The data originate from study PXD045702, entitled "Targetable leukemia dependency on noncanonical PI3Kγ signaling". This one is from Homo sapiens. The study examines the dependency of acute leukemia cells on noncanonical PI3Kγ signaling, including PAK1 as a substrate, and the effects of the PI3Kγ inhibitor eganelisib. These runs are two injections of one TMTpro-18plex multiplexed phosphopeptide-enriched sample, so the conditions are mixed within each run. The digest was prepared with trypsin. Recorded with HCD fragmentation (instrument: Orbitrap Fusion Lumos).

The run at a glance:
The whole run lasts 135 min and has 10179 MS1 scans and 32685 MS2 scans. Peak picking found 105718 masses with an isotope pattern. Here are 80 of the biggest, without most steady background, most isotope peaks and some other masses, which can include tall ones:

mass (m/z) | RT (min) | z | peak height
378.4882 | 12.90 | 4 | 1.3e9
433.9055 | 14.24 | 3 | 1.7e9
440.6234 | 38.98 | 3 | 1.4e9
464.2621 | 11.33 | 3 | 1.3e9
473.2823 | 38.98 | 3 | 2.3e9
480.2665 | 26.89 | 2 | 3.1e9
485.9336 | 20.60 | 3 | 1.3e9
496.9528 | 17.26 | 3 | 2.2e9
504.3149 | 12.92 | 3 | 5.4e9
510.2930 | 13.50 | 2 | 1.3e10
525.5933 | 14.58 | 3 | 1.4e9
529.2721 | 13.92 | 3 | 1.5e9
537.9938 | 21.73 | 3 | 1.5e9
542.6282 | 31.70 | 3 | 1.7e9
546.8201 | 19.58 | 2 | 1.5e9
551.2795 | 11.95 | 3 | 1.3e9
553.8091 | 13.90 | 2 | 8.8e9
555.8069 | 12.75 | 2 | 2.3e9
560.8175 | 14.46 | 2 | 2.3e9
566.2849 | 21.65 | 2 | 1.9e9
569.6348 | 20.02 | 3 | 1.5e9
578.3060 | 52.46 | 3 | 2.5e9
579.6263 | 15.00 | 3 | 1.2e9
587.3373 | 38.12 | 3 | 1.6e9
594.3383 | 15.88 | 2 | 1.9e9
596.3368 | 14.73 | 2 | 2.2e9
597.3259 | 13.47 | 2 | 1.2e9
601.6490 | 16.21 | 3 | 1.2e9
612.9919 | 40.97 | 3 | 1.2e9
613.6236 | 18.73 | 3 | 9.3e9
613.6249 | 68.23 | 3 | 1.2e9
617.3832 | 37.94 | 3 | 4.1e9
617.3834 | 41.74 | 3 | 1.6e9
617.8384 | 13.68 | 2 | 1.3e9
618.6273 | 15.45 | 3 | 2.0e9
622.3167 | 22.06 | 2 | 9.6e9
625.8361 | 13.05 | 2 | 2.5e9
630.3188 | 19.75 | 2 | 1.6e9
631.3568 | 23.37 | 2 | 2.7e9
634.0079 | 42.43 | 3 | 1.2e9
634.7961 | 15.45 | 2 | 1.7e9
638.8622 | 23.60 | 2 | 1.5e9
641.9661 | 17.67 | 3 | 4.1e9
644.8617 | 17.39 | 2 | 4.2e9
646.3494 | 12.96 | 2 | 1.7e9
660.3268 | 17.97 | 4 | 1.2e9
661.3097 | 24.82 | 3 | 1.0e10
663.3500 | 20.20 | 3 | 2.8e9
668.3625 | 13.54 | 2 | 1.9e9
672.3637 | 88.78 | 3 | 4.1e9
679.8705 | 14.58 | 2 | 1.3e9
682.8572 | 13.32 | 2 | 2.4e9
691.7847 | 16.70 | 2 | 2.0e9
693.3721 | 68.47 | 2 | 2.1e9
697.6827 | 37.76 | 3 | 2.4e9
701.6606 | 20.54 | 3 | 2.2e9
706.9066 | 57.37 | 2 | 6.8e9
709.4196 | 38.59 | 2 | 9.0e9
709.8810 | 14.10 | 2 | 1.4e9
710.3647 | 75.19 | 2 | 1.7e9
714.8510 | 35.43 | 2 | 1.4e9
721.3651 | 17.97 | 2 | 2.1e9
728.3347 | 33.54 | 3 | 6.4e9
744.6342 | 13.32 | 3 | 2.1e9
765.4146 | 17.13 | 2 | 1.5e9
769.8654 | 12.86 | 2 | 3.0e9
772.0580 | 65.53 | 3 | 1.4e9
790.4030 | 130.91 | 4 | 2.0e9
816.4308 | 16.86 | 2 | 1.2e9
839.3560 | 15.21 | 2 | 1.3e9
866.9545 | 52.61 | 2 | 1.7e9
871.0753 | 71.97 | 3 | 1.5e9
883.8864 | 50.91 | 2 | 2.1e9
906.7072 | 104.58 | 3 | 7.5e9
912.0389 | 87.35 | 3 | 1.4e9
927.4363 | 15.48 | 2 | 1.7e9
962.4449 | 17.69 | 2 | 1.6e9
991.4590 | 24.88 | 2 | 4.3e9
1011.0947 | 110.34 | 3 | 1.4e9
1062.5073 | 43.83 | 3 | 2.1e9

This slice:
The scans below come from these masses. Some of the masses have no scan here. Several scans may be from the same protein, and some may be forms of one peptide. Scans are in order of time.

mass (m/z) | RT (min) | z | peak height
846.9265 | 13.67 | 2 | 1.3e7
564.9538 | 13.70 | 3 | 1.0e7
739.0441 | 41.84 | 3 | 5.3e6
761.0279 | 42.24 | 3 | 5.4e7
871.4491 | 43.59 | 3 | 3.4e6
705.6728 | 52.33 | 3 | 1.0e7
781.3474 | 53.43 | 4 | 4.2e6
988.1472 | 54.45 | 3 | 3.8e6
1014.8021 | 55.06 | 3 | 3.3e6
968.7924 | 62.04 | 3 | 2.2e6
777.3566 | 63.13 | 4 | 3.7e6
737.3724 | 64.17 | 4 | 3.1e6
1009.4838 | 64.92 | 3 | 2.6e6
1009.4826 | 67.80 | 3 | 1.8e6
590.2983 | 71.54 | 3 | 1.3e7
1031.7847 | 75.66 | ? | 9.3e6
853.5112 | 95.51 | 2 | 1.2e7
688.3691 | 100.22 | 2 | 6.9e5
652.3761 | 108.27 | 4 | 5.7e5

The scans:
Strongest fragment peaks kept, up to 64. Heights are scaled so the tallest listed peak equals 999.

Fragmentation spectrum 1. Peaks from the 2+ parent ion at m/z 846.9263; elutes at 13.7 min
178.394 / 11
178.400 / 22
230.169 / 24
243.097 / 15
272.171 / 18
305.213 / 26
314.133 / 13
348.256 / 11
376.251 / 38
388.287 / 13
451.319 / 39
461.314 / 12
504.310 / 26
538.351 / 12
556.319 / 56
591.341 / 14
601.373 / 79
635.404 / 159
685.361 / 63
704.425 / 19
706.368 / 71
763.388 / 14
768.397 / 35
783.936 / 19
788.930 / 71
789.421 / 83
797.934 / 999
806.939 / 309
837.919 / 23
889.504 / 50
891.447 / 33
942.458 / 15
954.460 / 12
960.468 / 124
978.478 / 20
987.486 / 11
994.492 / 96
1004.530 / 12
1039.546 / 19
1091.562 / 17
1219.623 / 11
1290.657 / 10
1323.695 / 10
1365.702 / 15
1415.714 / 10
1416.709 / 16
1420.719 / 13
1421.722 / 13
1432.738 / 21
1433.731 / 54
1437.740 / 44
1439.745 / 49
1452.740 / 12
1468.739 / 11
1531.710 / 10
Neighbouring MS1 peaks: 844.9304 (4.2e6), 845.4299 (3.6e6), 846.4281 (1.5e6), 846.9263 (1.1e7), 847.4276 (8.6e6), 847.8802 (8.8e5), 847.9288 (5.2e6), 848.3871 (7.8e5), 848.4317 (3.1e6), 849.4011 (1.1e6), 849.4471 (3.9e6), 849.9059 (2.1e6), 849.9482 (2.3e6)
Assignments: y1+ +K[TMTpro] at 451.319, y2+ +S at 538.351, y3+ +P at 635.404, y6+ +GQS[Phospho] at 987.486, b1+ +[TMTpro]-A at 376.251, b2+ +Q at 504.310, b3+ +S at 591.341, b4+ +D at 706.368, b5+ +G at 763.388, b6+ +Q at 891.447, y4-H3PO4+ at 704.425, y6-H3PO4+ at 889.504, y7-H3PO4+ at 1004.530, y8-H3PO4+ at 1091.562, y9-H3PO4+ at 1219.623, b7-H3PO4+ at 960.468, a1+ at 348.256, parent-H3PO4++ at 797.934, parent-H2O++ at 837.919, cleaved tag at 305.213
Best candidate: [TMTpro]-AQSDGQS[Phospho]PSK[TMTpro]
Estimated probability: 0.99
From: A-kinase anchor protein 9 (AKAP9, Q99996)

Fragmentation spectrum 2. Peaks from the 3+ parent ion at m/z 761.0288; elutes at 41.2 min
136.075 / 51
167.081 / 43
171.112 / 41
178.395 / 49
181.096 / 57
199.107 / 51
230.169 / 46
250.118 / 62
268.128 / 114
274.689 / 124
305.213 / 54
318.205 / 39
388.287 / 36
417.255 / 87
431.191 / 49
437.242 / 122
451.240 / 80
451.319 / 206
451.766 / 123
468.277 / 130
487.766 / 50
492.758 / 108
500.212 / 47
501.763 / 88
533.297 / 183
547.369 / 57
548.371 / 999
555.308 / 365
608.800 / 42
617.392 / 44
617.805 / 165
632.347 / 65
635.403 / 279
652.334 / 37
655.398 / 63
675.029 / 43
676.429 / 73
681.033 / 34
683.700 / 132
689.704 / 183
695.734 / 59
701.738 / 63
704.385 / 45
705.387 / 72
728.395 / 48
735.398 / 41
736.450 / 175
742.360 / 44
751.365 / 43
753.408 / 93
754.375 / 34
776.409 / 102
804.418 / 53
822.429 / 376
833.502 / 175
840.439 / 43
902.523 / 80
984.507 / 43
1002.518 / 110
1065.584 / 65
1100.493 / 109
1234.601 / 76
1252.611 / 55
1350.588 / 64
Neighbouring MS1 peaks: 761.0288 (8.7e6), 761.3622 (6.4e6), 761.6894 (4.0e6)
Assignments: y1+ +K[TMTpro] at 451.319, y2+ +P at 548.371, y2++ at 274.689, y3+ +S at 635.403, y3++ at 318.205, y4+ +T at 736.450, y5+ +P at 833.502, y5++ at 417.255, b1+ +[TMTpro]-Y at 468.277, b2+ +S at 555.308, b4+ +PT at 753.408, y3-H2O+ at 617.392, y6-H3PO4+ at 902.523, y6-H3PO4++ at 451.766, y7-H3PO4+ at 1065.584, y7-H3PO4++ at 533.297, y9-H3PO4++ at 632.347, b4-H2O+ at 735.398, b5-H3PO4+ at 822.429, b7-H2O+ at 1100.493, b9-H3PO4+ at 1350.588, int(PT-CO) at 171.112, int(PT-H2O) at 181.096, int(PT) at 199.107, immonium Y at 136.075, cleaved tag at 305.213
Best candidate: [TMTpro]-YSPTS[Phospho]PTYS[Phospho]PTSPK[TMTpro]
Estimated probability: 0.95
From: DNA-directed RNA polymerase II subunit RPB1 (POLR2A, P24928)

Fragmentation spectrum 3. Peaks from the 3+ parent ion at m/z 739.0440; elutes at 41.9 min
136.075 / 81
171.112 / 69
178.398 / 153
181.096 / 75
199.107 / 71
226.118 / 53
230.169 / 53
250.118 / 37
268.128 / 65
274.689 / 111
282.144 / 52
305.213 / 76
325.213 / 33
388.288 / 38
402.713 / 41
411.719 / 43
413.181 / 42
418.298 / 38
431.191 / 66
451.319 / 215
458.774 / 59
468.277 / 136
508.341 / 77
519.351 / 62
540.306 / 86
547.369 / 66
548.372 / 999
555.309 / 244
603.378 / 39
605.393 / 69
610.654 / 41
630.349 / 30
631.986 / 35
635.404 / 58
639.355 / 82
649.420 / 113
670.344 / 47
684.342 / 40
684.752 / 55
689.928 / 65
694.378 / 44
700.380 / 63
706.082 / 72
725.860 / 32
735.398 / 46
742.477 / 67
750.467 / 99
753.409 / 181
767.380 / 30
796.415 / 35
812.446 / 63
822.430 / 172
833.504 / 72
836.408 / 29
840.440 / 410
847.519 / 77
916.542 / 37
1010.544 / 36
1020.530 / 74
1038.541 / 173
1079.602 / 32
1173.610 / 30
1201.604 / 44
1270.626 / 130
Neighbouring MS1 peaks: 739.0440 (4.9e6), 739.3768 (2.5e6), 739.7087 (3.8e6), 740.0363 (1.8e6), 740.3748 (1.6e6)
Assignments: y1+ +K[TMTpro] at 451.319, y2+ +P at 548.372, y2++ at 274.689, y3+ +T at 649.420, y3++ at 325.213, y4+ +T at 750.467, y5+ +P at 847.519, b1+ +[TMTpro]-Y at 468.277, b2+ +S at 555.309, b4+ +PT at 753.409, b5+ +S at 840.440, b7+ +PT at 1038.541, b8+ +Y at 1201.604, y6-H3PO4+ at 916.542, y6-H3PO4++ at 458.774, y7-H3PO4+ at 1079.602, y7-H3PO4++ at 540.306, y9-H3PO4++ at 639.355, b4-H2O+ at 735.398, b5-H2O+ at 822.430, b7-H2O+ at 1020.530, b9-H3PO4+ at 1270.626, a5+ at 812.446, a7+ at 1010.544, a8+ at 1173.610, int(PT-CO) at 171.112, int(PT-H2O) at 181.096, int(PT) at 199.107, immonium Y at 136.075, cleaved tag at 305.213
Best candidate: [TMTpro]-YSPTSPTYS[Phospho]PTTPK[TMTpro]
Estimated probability: 0.99
From: DNA-directed RNA polymerase II subunit RPB1 (POLR2A, P24928)

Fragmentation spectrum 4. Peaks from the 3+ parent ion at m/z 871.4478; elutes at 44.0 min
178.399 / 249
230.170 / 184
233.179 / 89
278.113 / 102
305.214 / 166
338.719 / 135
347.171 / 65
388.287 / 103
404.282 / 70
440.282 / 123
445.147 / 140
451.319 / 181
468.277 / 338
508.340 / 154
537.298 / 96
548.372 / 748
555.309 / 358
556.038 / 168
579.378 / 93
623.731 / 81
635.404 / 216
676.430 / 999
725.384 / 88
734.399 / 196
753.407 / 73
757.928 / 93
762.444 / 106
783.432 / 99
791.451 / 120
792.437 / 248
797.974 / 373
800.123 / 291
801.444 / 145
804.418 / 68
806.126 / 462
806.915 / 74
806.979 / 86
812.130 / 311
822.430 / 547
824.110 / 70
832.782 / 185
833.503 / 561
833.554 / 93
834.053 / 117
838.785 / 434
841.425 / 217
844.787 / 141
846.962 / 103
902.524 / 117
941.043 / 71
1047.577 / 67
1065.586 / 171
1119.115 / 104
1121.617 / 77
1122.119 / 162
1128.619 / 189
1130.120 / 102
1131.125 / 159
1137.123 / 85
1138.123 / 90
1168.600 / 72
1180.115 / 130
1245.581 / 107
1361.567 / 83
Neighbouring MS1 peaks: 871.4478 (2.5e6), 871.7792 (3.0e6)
Assignments: y1+ +K[TMTpro] at 451.319, y2+ +P at 548.372, y3+ +S at 635.404, y5+ +PT at 833.503, y9++ at 846.962, b1+ +[TMTpro]-Y at 468.277, b2+ +S at 555.309, b4+ +PT at 753.407, b7++ +S[Phospho]PK[TMTpro] at 725.384, b8++ +Y at 806.915, y6-H3PO4+ at 902.524, y7-H3PO4+ at 1065.586, y9-H3PO4++ at 797.974, b2-H2O+ at 537.298, b5-H3PO4+ at 822.430, b8-H3PO4++ at 757.928, b9-H3PO4++ at 841.425, a1+ at 440.282, parent-H3PO4+++ at 838.785, cleaved tag at 305.214
Best candidate: [TMTpro]-YSPTS[Phospho]PK[TMTpro]YS[Phospho]PTSPK[TMTpro]
Estimated probability: 0.99
From: DNA-directed RNA polymerase II subunit RPB1 (POLR2A, P24928)

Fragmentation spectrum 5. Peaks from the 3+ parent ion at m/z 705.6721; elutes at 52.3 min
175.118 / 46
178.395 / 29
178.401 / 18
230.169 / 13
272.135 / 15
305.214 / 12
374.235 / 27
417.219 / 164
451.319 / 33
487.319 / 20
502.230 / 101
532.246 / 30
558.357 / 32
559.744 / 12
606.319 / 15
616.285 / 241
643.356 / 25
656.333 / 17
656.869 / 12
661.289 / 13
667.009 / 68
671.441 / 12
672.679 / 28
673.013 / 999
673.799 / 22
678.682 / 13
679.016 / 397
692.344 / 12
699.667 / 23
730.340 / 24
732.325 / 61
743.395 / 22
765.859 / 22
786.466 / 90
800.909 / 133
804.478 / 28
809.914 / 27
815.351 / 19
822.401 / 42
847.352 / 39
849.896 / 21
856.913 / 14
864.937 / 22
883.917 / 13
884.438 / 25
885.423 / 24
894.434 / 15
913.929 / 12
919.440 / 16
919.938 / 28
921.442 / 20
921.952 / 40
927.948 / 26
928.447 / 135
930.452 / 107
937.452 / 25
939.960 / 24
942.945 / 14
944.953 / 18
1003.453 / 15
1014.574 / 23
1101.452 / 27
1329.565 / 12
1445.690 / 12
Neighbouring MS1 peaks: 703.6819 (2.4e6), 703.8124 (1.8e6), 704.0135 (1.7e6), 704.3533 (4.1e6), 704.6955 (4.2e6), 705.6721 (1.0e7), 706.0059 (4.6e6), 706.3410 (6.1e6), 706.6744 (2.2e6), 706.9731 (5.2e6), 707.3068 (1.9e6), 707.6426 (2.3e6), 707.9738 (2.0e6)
Assignments: y1+ +R at 175.118, y3+ +QN at 417.219, y4+ +D at 532.246, y5+ +E at 661.289, y6+ +A at 732.325, y7+ +D at 847.352, y8+ +R at 1003.453, y8++ at 502.230, y9++ +D at 559.744, y10++ +I at 616.285, y11++ +D at 673.799, y12++ +L at 730.340, y13++ +A at 765.859, y14++ +L at 822.401, b3+ +[TMTpro]-S[Phospho]LA at 656.333, b5+ +LD at 884.438, b9++ at 692.344, b12++ +AED at 849.896, b13++ +Q at 913.929, y2-NH3+ at 272.135, y9-NH3+ at 1101.452, y11-NH3+ at 1329.565, b2-H3PO4+ at 487.319, b3-H3PO4+ at 558.357, b4-H3PO4+ at 671.441, b5-H3PO4+ at 786.466, b7-H3PO4+ at 1014.574, b9-H3PO4++ at 643.356, b11-H3PO4++ at 743.395, b12-H3PO4++ at 800.909, b13-H3PO4++ at 864.937, b14-H3PO4++ at 921.952, parent-H3PO4+++ at 673.013, parent-H2O+++ at 699.667, cleaved tag at 305.214
Best candidate: [TMTpro]-S[Phospho]LALDIDRDAEDQNR
Estimated probability: 0.99
From: BET1-like protein (BET1L, Q9NYM9)

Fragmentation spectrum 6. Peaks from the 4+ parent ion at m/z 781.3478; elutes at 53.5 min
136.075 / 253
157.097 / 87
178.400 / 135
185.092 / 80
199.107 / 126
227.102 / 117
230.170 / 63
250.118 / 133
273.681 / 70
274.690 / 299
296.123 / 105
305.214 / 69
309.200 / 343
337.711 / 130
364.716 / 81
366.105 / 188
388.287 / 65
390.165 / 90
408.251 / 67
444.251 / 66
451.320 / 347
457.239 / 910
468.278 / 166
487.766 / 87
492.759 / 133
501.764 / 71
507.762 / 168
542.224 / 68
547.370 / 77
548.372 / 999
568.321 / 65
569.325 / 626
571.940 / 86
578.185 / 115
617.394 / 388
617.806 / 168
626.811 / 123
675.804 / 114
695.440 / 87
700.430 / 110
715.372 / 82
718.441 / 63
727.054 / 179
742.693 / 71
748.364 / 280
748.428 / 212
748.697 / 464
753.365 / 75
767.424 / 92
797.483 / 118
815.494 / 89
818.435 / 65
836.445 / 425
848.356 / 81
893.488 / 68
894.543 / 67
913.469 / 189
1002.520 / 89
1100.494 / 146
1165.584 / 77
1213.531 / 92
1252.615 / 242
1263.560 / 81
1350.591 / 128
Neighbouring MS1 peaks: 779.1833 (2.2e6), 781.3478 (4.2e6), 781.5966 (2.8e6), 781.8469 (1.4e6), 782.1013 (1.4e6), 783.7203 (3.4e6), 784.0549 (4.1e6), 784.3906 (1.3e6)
Assignments: y1+ +K[TMTpro] at 451.320, y2+ +P at 548.372, y2++ at 274.690, y3+ +S[Phospho] at 715.372, y5+ +PT at 913.469, y5++ at 457.239, y6++ +T at 507.762, b1+ +[TMTpro]-Y at 468.278, b2+ +T at 569.325, b4+ +PT at 767.424, y3-H3PO4+ at 617.394, y3-H3PO4++ at 309.200, y4-H3PO4+ at 718.441, y5-H3PO4+ at 815.494, y5-H3PO4++ at 408.251, b5-H3PO4+ at 836.445, b7-H3PO4+ at 1100.494, b8-H3PO4+ at 1263.560, b9-H3PO4+ at 1350.591, int(SP-CO) at 157.097, int(SP) at 185.092, int(TP) at 199.107, int(PE) at 227.102, int(PTS[Phospho]) at 366.105, int(PEY) at 390.165, immonium Y at 136.075, cleaved tag at 305.214
Best candidate: [TMTpro]-YTPTS[Phospho]PS[Phospho]YSPSSPEYTPTS[Phospho]PK[TMTpro]
Estimated probability: 0.70
Lower-ranked matches: [TMTpro]-YTPTS[Phospho]PSYS[Phospho]PSSPEYTPTS[Phospho]PK[TMTpro], probability 0.20
Localization is not certain.
From: DNA-directed RNA polymerase II subunit RPB1 (POLR2A, P24928)

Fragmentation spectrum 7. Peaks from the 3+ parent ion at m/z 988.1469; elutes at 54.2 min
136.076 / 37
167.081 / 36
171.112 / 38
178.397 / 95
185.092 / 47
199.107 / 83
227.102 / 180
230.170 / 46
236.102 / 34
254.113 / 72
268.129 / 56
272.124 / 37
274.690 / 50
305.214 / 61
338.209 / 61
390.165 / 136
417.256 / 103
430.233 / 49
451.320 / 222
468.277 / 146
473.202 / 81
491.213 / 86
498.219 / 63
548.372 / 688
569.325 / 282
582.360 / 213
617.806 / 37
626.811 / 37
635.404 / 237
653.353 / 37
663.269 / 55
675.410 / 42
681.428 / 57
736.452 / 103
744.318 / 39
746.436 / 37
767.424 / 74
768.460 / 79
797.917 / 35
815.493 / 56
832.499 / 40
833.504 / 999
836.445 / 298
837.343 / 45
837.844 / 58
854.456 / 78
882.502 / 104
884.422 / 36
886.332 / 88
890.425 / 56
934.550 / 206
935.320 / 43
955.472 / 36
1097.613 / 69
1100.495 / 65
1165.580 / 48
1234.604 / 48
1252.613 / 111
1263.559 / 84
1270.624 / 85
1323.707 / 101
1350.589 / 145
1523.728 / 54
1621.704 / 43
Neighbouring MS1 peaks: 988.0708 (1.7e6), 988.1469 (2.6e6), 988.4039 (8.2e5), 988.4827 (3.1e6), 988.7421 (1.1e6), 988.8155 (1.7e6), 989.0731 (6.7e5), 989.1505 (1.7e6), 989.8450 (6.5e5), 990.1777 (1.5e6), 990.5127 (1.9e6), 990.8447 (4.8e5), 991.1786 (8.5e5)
Assignments: y1+ +K[TMTpro] at 451.320, y2+ +P at 548.372, y2++ at 274.690, y3+ +S at 635.404, y4+ +T at 736.452, y5+ +P at 833.504, y5++ at 417.256, y6+ +T at 934.550, y7+ +Y at 1097.613, y9+ +PE at 1323.707, y12++ +PSS at 797.917, b1+ +[TMTpro]-Y at 468.277, b2+ +T at 569.325, b4+ +PT at 767.424, y5-H2O+ at 815.493, y9-H2O++ at 653.353, b5-H3PO4+ at 836.445, b7-H2O+ at 1100.495, b8-H2O+ at 1263.559, b9-H3PO4+ at 1270.624, b9-H2O+ at 1350.589, b12-H2O+ at 1621.704, int(PS-H2O) at 167.081, int(TP-CO) at 171.112, int(PS) at 185.092, int(TP) at 199.107, int(PE) at 227.102, int(SPS-H2O) at 254.113, int(SPS) at 272.124, int(PEY) at 390.165, int(PEYT) at 491.213, int(PSSPE) at 498.219, immonium Y at 136.076, cleaved tag at 305.214
Best candidate: [TMTpro]-YTPTS[Phospho]PSYSPSSPEYTPTSPK[TMTpro]
Estimated probability: 0.70
Lower-ranked matches: [TMTpro]-YTPTSPS[Phospho]YSPSSPEYTPTSPK[TMTpro], probability 0.25
Localization is not certain.
From: DNA-directed RNA polymerase II subunit RPB1 (POLR2A, P24928)

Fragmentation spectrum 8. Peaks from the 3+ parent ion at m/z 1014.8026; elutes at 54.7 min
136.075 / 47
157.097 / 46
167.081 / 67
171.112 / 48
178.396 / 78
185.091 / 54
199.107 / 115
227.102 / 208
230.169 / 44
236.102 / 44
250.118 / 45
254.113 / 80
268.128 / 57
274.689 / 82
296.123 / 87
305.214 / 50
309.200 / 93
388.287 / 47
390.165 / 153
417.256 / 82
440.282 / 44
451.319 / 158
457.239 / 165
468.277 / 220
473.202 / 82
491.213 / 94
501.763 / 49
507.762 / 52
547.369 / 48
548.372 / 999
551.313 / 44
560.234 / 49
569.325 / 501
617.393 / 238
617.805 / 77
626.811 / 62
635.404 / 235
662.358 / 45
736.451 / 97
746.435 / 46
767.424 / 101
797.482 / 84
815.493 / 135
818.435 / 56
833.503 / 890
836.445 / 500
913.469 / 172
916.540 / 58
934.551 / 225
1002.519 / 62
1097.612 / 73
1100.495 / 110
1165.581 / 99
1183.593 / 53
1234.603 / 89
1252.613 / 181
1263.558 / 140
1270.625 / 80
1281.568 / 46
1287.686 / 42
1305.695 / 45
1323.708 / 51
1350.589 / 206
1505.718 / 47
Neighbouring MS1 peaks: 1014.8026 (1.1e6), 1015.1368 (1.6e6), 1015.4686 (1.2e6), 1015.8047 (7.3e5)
Assignments: y1+ +K[TMTpro] at 451.319, y2+ +P at 548.372, y2++ at 274.689, y3+ +S at 635.404, y4+ +T at 736.451, y5+ +P at 833.503, y5++ at 417.256, y6+ +T at 934.551, y7+ +Y at 1097.612, y9+ +PE at 1323.708, y9++ at 662.358, b1+ +[TMTpro]-Y at 468.277, b2+ +T at 569.325, b4+ +PT at 767.424, b8+ at 1281.568, y3-H2O+ at 617.393, y3-H2O++ at 309.200, y5-H2O+ at 815.493, y6-H2O+ at 916.540, y9-H2O+ at 1305.695, b2-H2O+ at 551.313, b5-H3PO4+ at 836.445, b7-H2O+ at 1100.495, b8-H3PO4+ at 1183.593, b8-H2O+ at 1263.558, b9-H3PO4+ at 1270.625, b9-H2O+ at 1350.589, a1+ at 440.282, int(PS-CO) at 157.097, int(PS-H2O) at 167.081, int(TP-CO) at 171.112, int(PS) at 185.091, int(TP) at 199.107, int(PE) at 227.102, int(PEY) at 390.165, int(PEYT) at 491.213, immonium Y at 136.075, cleaved tag at 305.214
Best candidate: [TMTpro]-YTPTS[Phospho]PSYSPSS[Phospho]PEYTPTSPK[TMTpro]
Estimated probability: 0.60
Lower-ranked matches: [TMTpro]-YTPTS[Phospho]PSYS[Phospho]PSSPEYTPTSPK[TMTpro], probability 0.15; [TMTpro]-YTPTS[Phospho]PSYSPS[Phospho]SPEYTPTSPK[TMTpro], probability 0.15
Localization is not certain.
From: DNA-directed RNA polymerase II subunit RPB1 (POLR2A, P24928)

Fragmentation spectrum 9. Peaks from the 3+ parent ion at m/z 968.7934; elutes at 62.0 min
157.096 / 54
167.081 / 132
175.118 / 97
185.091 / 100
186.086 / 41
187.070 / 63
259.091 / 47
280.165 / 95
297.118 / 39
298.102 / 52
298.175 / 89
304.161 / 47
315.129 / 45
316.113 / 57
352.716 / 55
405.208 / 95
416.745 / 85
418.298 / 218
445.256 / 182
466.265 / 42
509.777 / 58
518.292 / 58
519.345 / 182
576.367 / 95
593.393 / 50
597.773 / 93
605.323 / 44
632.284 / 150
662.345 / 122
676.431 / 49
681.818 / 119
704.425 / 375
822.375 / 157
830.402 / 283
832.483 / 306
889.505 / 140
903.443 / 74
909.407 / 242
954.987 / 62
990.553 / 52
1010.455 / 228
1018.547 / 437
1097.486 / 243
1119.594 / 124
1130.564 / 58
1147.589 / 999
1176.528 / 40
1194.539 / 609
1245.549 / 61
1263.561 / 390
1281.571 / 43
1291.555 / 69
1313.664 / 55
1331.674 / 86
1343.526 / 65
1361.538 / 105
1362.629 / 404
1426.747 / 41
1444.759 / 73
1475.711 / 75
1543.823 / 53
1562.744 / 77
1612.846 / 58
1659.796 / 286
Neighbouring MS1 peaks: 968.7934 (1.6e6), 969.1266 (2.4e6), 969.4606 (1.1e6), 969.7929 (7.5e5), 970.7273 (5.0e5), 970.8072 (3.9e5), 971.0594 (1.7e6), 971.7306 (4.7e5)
Assignments: y1+ +R at 175.118, y2+ +E at 304.161, y3+ +T at 405.208, y4+ +L at 518.292, y5+ +S at 605.323, y6+ +G at 662.345, y7+ +C[Carbamidomethyl] at 822.375, y8+ +S at 909.407, y9+ +T at 1010.455, y10+ +S at 1097.486, y11+ +P at 1194.539, y11++ at 597.773, y12+ +S[Phospho] at 1361.538, b1+ +[TMTpro]-L at 418.298, b2+ +T at 519.345, b3+ +G at 576.367, b4+ +Q at 704.425, b5+ +Q at 832.483, b6+ +G at 889.505, b7+ +E at 1018.547, b8+ +E at 1147.589, b10+ +PS at 1331.674, b11+ +L at 1444.759, b12+ +V at 1543.823, y11-H2O+ at 1176.528, y12-H3PO4+ at 1263.561, y12-H2O+ at 1343.526, y12-H3PO4++ at 632.284, y13-H3PO4+ at 1362.629, y13-H3PO4++ at 681.818, y14-H3PO4+ at 1475.711, y15-H3PO4+ at 1562.744, y16-H3PO4+ at 1659.796, y16-H3PO4++ at 830.402, b8-NH3+ at 1130.564, b10-H2O+ at 1313.664, b11-H2O+ at 1426.747, b13-H3PO4+ at 1612.846, a4+ at 676.431, a7+ at 990.553, a8+ at 1119.594, int(PS-CO) at 157.096, int(PS-H2O) at 167.081, int(PS) at 185.091, int(GQ) at 186.086, int(GE) at 187.070, int(EE) at 259.091, int(PSL-H2O) at 280.165, int(QGE-H2O) at 297.118, int(GEE-H2O) at 298.102, int(PSL) at 298.175, int(QGE) at 315.129, int(GEE) at 316.113
Best candidate: [TMTpro]-LTGQQGEEPSLVS[Phospho]PSTSC[Carbamidomethyl]GSLTER
Estimated probability: 0.99
From: A-kinase anchor protein 9 (AKAP9, Q99996)

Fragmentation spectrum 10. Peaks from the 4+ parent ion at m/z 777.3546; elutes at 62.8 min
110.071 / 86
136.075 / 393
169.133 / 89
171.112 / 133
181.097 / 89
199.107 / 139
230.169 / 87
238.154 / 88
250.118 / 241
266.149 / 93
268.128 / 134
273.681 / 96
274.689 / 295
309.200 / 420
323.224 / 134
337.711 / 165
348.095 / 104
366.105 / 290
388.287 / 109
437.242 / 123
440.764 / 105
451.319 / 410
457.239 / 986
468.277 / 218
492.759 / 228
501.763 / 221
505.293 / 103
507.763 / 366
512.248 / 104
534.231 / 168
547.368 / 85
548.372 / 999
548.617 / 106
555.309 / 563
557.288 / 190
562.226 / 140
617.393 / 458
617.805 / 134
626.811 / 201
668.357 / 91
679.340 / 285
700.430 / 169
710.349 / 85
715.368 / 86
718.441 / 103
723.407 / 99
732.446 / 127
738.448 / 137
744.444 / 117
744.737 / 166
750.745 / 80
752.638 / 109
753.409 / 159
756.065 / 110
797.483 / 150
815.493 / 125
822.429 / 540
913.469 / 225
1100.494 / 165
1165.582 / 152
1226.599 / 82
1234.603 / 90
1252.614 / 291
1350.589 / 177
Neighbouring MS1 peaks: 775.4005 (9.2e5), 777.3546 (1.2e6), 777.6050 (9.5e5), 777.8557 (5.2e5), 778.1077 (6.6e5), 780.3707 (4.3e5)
Assignments: y1+ +K[TMTpro] at 451.319, y2+ +P at 548.372, y2++ at 274.689, y3+ +S[Phospho] at 715.368, y5+ +PT at 913.469, y5++ at 457.239, y6++ +T at 507.763, b1+ +[TMTpro]-Y at 468.277, b2+ +S at 555.309, b4+ +PT at 753.409, y3-H3PO4+ at 617.393, y3-H3PO4++ at 309.200, y4-H3PO4+ at 718.441, y5-H3PO4+ at 815.493, b5-H3PO4+ at 822.429, b7-H2O+ at 1100.494, b9-H3PO4+ at 1350.589, int(PT-CO) at 171.112, int(PT-H2O) at 181.097, int(PT) at 199.107, int(PTS[Phospho]-H2O) at 348.095, int(PTS[Phospho]) at 366.105, immonium Y at 136.075
Best candidate: [TMTpro]-YSPTS[Phospho]PTYS[Phospho]PTSPVYTPTS[Phospho]PK[TMTpro]
Estimated probability: 0.60
Lower-ranked matches: [TMTpro]-YSPTS[Phospho]PT[Phospho]YSPTSPVYTPTS[Phospho]PK[TMTpro], probability 0.15; [TMTpro]-YSPTS[Phospho]PTYSPTS[Phospho]PVYTPTS[Phospho]PK[TMTpro], probability 0.10
Localization is not certain.
From: DNA-directed RNA polymerase II subunit RPB1 (POLR2A, P24928)

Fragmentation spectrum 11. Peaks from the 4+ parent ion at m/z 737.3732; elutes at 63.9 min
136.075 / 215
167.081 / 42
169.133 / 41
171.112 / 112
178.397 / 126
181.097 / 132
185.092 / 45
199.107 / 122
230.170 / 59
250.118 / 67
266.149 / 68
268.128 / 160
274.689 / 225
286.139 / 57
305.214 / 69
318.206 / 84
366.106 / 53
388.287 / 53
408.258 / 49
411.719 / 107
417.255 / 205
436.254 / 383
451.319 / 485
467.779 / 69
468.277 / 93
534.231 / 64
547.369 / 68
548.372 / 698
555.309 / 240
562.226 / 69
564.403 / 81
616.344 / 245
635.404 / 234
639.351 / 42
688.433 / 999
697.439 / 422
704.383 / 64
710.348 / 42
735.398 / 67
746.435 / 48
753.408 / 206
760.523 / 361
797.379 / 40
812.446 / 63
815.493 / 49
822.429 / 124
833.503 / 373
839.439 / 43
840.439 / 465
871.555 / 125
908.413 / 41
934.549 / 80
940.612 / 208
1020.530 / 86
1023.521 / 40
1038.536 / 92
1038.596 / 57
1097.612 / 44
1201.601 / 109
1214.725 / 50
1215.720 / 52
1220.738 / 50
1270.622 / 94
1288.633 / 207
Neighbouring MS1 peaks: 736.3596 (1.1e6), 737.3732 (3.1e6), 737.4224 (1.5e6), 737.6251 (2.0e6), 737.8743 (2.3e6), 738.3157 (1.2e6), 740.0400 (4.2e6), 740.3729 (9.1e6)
Assignments: y1+ +K[TMTpro] at 451.319, y2+ +P at 548.372, y2++ at 274.689, y3+ +S at 635.404, y3++ at 318.206, y5+ +PT at 833.503, y5++ at 417.255, y6+ +T at 934.549, y6++ at 467.779, y7+ +Y at 1097.612, b1+ +[TMTpro]-Y at 468.277, b2+ +S at 555.309, b4+ +PT at 753.408, b5+ +S at 840.439, b7+ +PT at 1038.536, b8+ +Y at 1201.601, b9+ +S at 1288.633, y5-H2O+ at 815.493, b4-H2O+ at 735.398, b5-H2O+ at 822.429, b7-H2O+ at 1020.530, b9-H2O+ at 1270.622, a5+ at 812.446, int(SP-H2O) at 167.081, int(PT-CO) at 171.112, int(PT-H2O) at 181.097, int(SP) at 185.092, int(PT) at 199.107, int(SPT-H2O) at 268.128, int(SPT) at 286.139, int(PTS[Phospho]) at 366.106, int(PTS[Phospho]PV) at 562.226, immonium Y at 136.075, cleaved tag at 305.214
Best candidate: [TMTpro]-YSPTSPTYSPTS[Phospho]PVYTPTSPK[TMTpro]
Estimated probability: 0.80
Lower-ranked matches: [TMTpro]-YSPTSPTYSPT[Phospho]SPVYTPTSPK[TMTpro], probability 0.10; [TMTpro]-YSPTSPTYS[Phospho]PTSPVYTPTSPK[TMTpro], probability 0.10
Localization is not certain.
From: DNA-directed RNA polymerase II subunit RPB1 (POLR2A, P24928)

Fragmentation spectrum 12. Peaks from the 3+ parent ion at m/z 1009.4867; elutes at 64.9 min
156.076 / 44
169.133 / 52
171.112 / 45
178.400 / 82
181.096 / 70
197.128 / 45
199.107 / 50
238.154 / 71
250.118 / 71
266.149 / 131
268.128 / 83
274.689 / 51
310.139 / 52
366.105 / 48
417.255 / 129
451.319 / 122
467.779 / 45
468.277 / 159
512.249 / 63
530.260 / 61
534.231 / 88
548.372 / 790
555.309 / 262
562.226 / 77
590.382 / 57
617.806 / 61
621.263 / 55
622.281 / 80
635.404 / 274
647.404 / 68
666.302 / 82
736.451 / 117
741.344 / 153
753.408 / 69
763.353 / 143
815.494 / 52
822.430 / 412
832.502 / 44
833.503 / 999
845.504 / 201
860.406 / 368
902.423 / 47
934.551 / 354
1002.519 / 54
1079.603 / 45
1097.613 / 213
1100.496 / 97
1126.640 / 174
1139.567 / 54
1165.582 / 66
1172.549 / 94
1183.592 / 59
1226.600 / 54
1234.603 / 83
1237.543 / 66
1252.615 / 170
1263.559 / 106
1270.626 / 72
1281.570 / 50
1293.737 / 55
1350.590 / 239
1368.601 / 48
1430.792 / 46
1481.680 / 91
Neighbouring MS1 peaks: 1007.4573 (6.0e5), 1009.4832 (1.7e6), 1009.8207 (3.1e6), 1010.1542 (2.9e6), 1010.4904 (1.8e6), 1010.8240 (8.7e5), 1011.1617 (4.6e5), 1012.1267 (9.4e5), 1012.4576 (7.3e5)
Assignments: y1+ +K[TMTpro] at 451.319, y2+ +P at 548.372, y2++ at 274.689, y3+ +S at 635.404, y4+ +T at 736.451, y5+ +P at 833.503, y5++ at 417.255, y6+ +T at 934.551, y6++ at 467.779, y7+ +Y at 1097.613, y9+ +PV at 1293.737, b1+ +[TMTpro]-Y at 468.277, b2+ +S at 555.309, b4+ +PT at 753.408, b8+ at 1281.570, b9+ +S at 1368.601, y5-H2O+ at 815.494, y7-H2O+ at 1079.603, b5-H3PO4+ at 822.430, b7-H2O+ at 1100.496, b8-H3PO4+ at 1183.592, b8-H2O+ at 1263.559, b9-H3PO4+ at 1270.626, b9-H2O+ at 1350.590, int(PV-CO) at 169.133, int(PT-CO) at 171.112, int(PT-H2O) at 181.096, int(PV) at 197.128, int(PT) at 199.107, int(PTS[Phospho]) at 366.105, int(PTS[Phospho]PV) at 562.226
Best candidate: [TMTpro]-YSPTS[Phospho]PTYSPTS[Phospho]PVYTPTSPK[TMTpro]
Estimated probability: 0.85
Lower-ranked matches: [TMTpro]-YSPTS[Phospho]PTYSPT[Phospho]SPVYTPTSPK[TMTpro], probability 0.05; [TMTpro]-YSPTS[Phospho]PTYS[Phospho]PTSPVYTPTSPK[TMTpro], probability 0.05
Localization is not certain.
From: DNA-directed RNA polymerase II subunit RPB1 (POLR2A, P24928)

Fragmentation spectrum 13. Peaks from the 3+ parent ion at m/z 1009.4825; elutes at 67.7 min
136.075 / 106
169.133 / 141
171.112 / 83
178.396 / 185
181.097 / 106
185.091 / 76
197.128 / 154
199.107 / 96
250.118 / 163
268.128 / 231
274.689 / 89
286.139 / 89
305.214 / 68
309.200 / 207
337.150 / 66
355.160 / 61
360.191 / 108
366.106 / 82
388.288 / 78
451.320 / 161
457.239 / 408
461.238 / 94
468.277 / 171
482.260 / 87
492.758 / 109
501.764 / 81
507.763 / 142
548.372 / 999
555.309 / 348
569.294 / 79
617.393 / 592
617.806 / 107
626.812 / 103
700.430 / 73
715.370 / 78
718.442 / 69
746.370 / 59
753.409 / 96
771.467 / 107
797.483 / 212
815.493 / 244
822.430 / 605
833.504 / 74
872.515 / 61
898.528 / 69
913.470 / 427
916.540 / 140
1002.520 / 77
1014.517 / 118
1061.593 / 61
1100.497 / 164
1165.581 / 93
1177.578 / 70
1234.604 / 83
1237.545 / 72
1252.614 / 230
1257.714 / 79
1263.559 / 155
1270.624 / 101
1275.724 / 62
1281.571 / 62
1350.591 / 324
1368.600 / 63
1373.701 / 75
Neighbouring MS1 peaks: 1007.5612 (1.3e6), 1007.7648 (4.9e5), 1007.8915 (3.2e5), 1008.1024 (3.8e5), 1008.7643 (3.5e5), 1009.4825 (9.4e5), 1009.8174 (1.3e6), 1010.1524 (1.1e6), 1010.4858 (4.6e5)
Same precursor as scan 12, but 3 min later. A modification may sit on another residue here, which would move the fragments between the two sites. Shared peaks include that scan's b1+, b2+, b4+, b8+, b9+, y1+, y2+ and y2++.
Assignments: y1+ +K[TMTpro] at 451.320, y2+ +P at 548.372, y2++ at 274.689, y3+ +S[Phospho] at 715.370, y5+ +PT at 913.470, y5++ at 457.239, y6+ +T at 1014.517, y6++ at 507.763, y7+ +Y at 1177.578, y9+ +PV at 1373.701, b1+ +[TMTpro]-Y at 468.277, b2+ +S at 555.309, b4+ +PT at 753.409, b8+ at 1281.571, b9+ +S at 1368.600, y3-H3PO4+ at 617.393, y3-H3PO4++ at 309.200, y4-H3PO4+ at 718.442, y5-H3PO4+ at 815.493, y6-H3PO4+ at 916.540, y9-H3PO4+ at 1275.724, b5-H3PO4+ at 822.430, b7-H2O+ at 1100.497, b8-H2O+ at 1263.559, b9-H3PO4+ at 1270.624, b9-H2O+ at 1350.591, int(PV-CO) at 169.133, int(PT-CO) at 171.112, int(PT-H2O) at 181.097, int(SP) at 185.091, int(PV) at 197.128, int(PT) at 199.107, int(SPT-H2O) at 268.128, int(SPT) at 286.139, int(PVY) at 360.191, int(PTS[Phospho]) at 366.106, int(PVYT) at 461.238, int(PTSPV) at 482.260, immonium Y at 136.075, cleaved tag at 305.214
Best candidate: [TMTpro]-YSPTS[Phospho]PTYSPTSPVYTPTS[Phospho]PK[TMTpro]
Estimated probability: 0.98
From: DNA-directed RNA polymerase II subunit RPB1 (POLR2A, P24928)

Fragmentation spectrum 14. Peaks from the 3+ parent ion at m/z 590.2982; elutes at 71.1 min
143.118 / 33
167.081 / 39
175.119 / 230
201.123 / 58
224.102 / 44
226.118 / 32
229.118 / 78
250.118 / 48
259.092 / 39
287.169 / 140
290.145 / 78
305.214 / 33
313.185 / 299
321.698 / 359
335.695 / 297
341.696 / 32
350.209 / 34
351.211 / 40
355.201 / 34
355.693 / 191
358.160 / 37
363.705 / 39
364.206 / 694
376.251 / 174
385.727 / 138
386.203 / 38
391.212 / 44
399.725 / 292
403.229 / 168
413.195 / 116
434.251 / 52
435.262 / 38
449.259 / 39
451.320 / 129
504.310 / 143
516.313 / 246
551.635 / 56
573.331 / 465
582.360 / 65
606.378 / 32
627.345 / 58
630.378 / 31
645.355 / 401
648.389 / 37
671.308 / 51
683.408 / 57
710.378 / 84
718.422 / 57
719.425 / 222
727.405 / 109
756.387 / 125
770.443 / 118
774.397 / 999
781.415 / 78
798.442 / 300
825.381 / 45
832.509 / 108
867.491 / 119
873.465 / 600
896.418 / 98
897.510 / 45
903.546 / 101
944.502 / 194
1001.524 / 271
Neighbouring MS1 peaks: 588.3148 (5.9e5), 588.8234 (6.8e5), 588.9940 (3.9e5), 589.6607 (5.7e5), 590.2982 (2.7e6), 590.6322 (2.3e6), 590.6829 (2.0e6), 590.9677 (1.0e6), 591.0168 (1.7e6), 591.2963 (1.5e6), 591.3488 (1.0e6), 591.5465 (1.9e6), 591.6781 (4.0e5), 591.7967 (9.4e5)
Assignments: y1+ +R at 175.119, y2+ +D at 290.145, y3+ +L at 403.229, y4+ +I at 516.313, y5+ +E at 645.355, y6+ +E at 774.397, y7+ +V at 873.465, y8+ +A at 944.502, y9+ +G at 1001.524, b1+ +[TMTpro]-A at 376.251, b2+ +Q at 504.310, b3+ +S[Phospho] at 671.308, b5+ +PG at 825.381, b6+ +A at 896.418, y3-NH3+ at 386.203, y5-H2O+ at 627.345, y6-H2O+ at 756.387, b3-H3PO4+ at 573.331, b5-H3PO4+ at 727.405, b6-H3PO4+ at 798.442, b7-H3PO4+ at 897.510, int(VE-CO) at 201.123, int(PGA) at 226.118, int(VE) at 229.118, int(EE) at 259.092, int(VEE) at 358.160, cleaved tag at 305.214
Best candidate: [TMTpro]-AQS[Phospho]PGAVEEILDR
Estimated probability: 0.99
From: BET1-like protein (BET1L, Q9NYM9)
Probable second peptide in the scan: [TMTpro]-EITALAPSTMK[TMTpro] (3+), giving y1+ at 451.320, y2+ at 582.360, b3+ at 648.389, y3+ at 683.408, b4+ at 719.425, y4+ at 770.443, b5+ at 832.509, y5+ at 867.491, b6+ at 903.546

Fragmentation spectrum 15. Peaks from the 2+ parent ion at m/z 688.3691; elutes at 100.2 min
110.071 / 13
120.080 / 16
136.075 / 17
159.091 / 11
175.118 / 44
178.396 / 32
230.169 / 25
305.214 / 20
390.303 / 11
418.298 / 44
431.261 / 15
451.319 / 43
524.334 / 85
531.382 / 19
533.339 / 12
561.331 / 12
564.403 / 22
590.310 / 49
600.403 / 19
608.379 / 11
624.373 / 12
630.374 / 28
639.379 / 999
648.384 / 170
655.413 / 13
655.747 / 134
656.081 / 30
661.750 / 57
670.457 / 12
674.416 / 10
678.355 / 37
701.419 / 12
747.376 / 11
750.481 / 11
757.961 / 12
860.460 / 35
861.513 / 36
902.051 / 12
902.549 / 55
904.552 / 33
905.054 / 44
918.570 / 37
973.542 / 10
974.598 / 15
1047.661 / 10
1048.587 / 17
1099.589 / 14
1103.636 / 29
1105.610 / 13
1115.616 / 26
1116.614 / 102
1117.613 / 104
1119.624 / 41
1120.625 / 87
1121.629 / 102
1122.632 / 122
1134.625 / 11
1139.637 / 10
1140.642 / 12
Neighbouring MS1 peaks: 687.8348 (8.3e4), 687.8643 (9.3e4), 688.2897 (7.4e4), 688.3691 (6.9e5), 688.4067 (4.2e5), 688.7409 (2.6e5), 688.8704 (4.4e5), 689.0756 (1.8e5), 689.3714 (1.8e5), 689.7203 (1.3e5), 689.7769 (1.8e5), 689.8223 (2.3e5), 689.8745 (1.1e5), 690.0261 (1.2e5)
Assignments: y1+ +R at 175.118, y6+ at 678.355, b1+ +[TMTpro]-L at 418.298, b2+ +L at 531.382, y7-H3PO4+ at 747.376, y8-H3PO4+ at 860.460, b3-H3PO4+ at 600.403, b6-H3PO4+ at 861.513, b7-H3PO4+ at 974.598, b8-H3PO4+ at 1103.636, a1+ at 390.303, parent-H3PO4++ at 639.379, immonium F at 120.080, cleaved tag at 305.214
Best candidate: [TMTpro]-LLS[Phospho]GFGLER
Estimated probability: 0.99
From: Tensin-1 (TNS1, Q9HBL0)

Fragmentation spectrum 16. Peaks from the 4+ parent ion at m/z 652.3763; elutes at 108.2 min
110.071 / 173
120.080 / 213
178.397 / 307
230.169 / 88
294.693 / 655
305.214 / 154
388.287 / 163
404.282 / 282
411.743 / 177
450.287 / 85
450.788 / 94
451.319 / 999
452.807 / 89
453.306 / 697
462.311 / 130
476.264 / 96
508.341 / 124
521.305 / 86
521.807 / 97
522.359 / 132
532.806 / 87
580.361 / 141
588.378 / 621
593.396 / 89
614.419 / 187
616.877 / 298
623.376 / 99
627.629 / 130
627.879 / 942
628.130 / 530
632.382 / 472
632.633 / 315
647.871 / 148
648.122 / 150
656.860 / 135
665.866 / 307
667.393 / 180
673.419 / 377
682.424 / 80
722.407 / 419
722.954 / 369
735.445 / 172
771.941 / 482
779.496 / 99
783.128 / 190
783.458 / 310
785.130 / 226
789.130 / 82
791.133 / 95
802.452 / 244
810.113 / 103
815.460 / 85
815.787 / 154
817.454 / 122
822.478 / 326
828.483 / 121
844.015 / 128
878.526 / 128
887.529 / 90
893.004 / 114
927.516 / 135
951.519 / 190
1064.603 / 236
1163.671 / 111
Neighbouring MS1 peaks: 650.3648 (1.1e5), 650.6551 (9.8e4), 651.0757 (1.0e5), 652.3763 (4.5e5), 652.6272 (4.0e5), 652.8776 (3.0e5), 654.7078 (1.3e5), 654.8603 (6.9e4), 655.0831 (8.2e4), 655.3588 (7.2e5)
Assignments: y1+ +K[TMTpro] at 451.319, y2+ +H at 588.378, y2++ at 294.693, y3+ +F at 735.445, y4+ +S at 822.478, y4++ at 411.743, y5+ +E at 951.519, y5++ at 476.264, y6+ +L at 1064.603, y6++ at 532.806, y7+ +V at 1163.671, y11++ at 802.452, b6++ at 665.866, b7++ +I at 722.407, b8++ +V at 771.941, b9++ +L at 828.483, b10++ +E at 893.004, b3-H3PO4++ at 453.306, b6-H3PO4++ at 616.877, b6-H2O++ at 656.860, b7-H3PO4++ at 673.419, b8-H3PO4++ at 722.954, b9-H3PO4++ at 779.496, b10-H3PO4++ at 844.015, b11-H3PO4++ at 887.529, b11-H2O++ at 927.516, parent-H3PO4++++ at 627.879, parent-H2O++++ at 647.871, parent-NH3++++ at 648.122, immonium H at 110.071, immonium F at 120.080, cleaved tag at 305.214, parent-H3PO4++++ 13C at 628.130
Best candidate: [TMTpro]-K[TMTpro]VS[Phospho]PTEIVLESFHK[TMTpro]
Estimated probability: 0.98
From: Protein NPAT (NPAT, Q14207)

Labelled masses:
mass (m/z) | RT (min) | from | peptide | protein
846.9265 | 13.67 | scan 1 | [TMTpro]-AQSDGQS[Phospho]PSK[TMTpro] | AKAP9
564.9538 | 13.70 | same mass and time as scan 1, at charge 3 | [TMTpro]-AQSDGQS[Phospho]PSK[TMTpro] | AKAP9
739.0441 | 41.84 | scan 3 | [TMTpro]-YSPTSPTYS[Phospho]PTTPK[TMTpro] | POLR2A
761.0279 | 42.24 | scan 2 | [TMTpro]-YSPTS[Phospho]PTYS[Phospho]PTSPK[TMTpro] | POLR2A
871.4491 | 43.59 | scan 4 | [TMTpro]-YSPTS[Phospho]PK[TMTpro]YS[Phospho]PTSPK[TMTpro] | POLR2A
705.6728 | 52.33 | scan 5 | [TMTpro]-S[Phospho]LALDIDRDAEDQNR | BET1L
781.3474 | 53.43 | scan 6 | [TMTpro]-YTPTS[Phospho]PS[Phospho]YSPSSPEYTPTS[Phospho]PK[TMTpro] (site uncertain) | POLR2A
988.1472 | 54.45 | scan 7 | [TMTpro]-YTPTS[Phospho]PSYSPSSPEYTPTSPK[TMTpro] (site uncertain) | POLR2A
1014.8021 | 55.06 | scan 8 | [TMTpro]-YTPTS[Phospho]PSYSPSS[Phospho]PEYTPTSPK[TMTpro] (site uncertain) | POLR2A
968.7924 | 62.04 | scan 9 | [TMTpro]-LTGQQGEEPSLVS[Phospho]PSTSC[Carbamidomethyl]GSLTER | AKAP9
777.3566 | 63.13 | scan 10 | [TMTpro]-YSPTS[Phospho]PTYS[Phospho]PTSPVYTPTS[Phospho]PK[TMTpro] (site uncertain) | POLR2A
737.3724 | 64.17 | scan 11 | [TMTpro]-YSPTSPTYSPTS[Phospho]PVYTPTSPK[TMTpro] (site uncertain) | POLR2A
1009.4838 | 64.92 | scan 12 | [TMTpro]-YSPTS[Phospho]PTYSPTS[Phospho]PVYTPTSPK[TMTpro] (site uncertain) | POLR2A
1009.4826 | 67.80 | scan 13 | [TMTpro]-YSPTS[Phospho]PTYSPTSPVYTPTS[Phospho]PK[TMTpro] | POLR2A
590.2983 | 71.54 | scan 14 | [TMTpro]-AQS[Phospho]PGAVEEILDR | BET1L
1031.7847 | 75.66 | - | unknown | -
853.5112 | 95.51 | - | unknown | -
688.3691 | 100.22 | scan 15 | [TMTpro]-LLS[Phospho]GFGLER | TNS1
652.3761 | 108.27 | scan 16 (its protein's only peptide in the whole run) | [TMTpro]-K[TMTpro]VS[Phospho]PTEIVLESFHK[TMTpro] | NPAT (rests on one peptide)

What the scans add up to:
- Scans 1 and 9: 2 peptides of A-kinase anchor protein 9 (AKAP9, Q99996). These scans cover residues 25-34 and 3564-3587 of its 3907 residues.
- Scans 2, 3, 4, 6, 7, 8, 10, 11, 12 and 13: 5 peptides of DNA-directed RNA polymerase II subunit RPB1 (POLR2A, P24928). These scans cover residues 1839-1922 of its 1970 residues.
- Scans 5 and 14: 2 peptides of BET1-like protein (BET1L, Q9NYM9). These scans cover residues 7-19 and 37-51 of its 111 residues.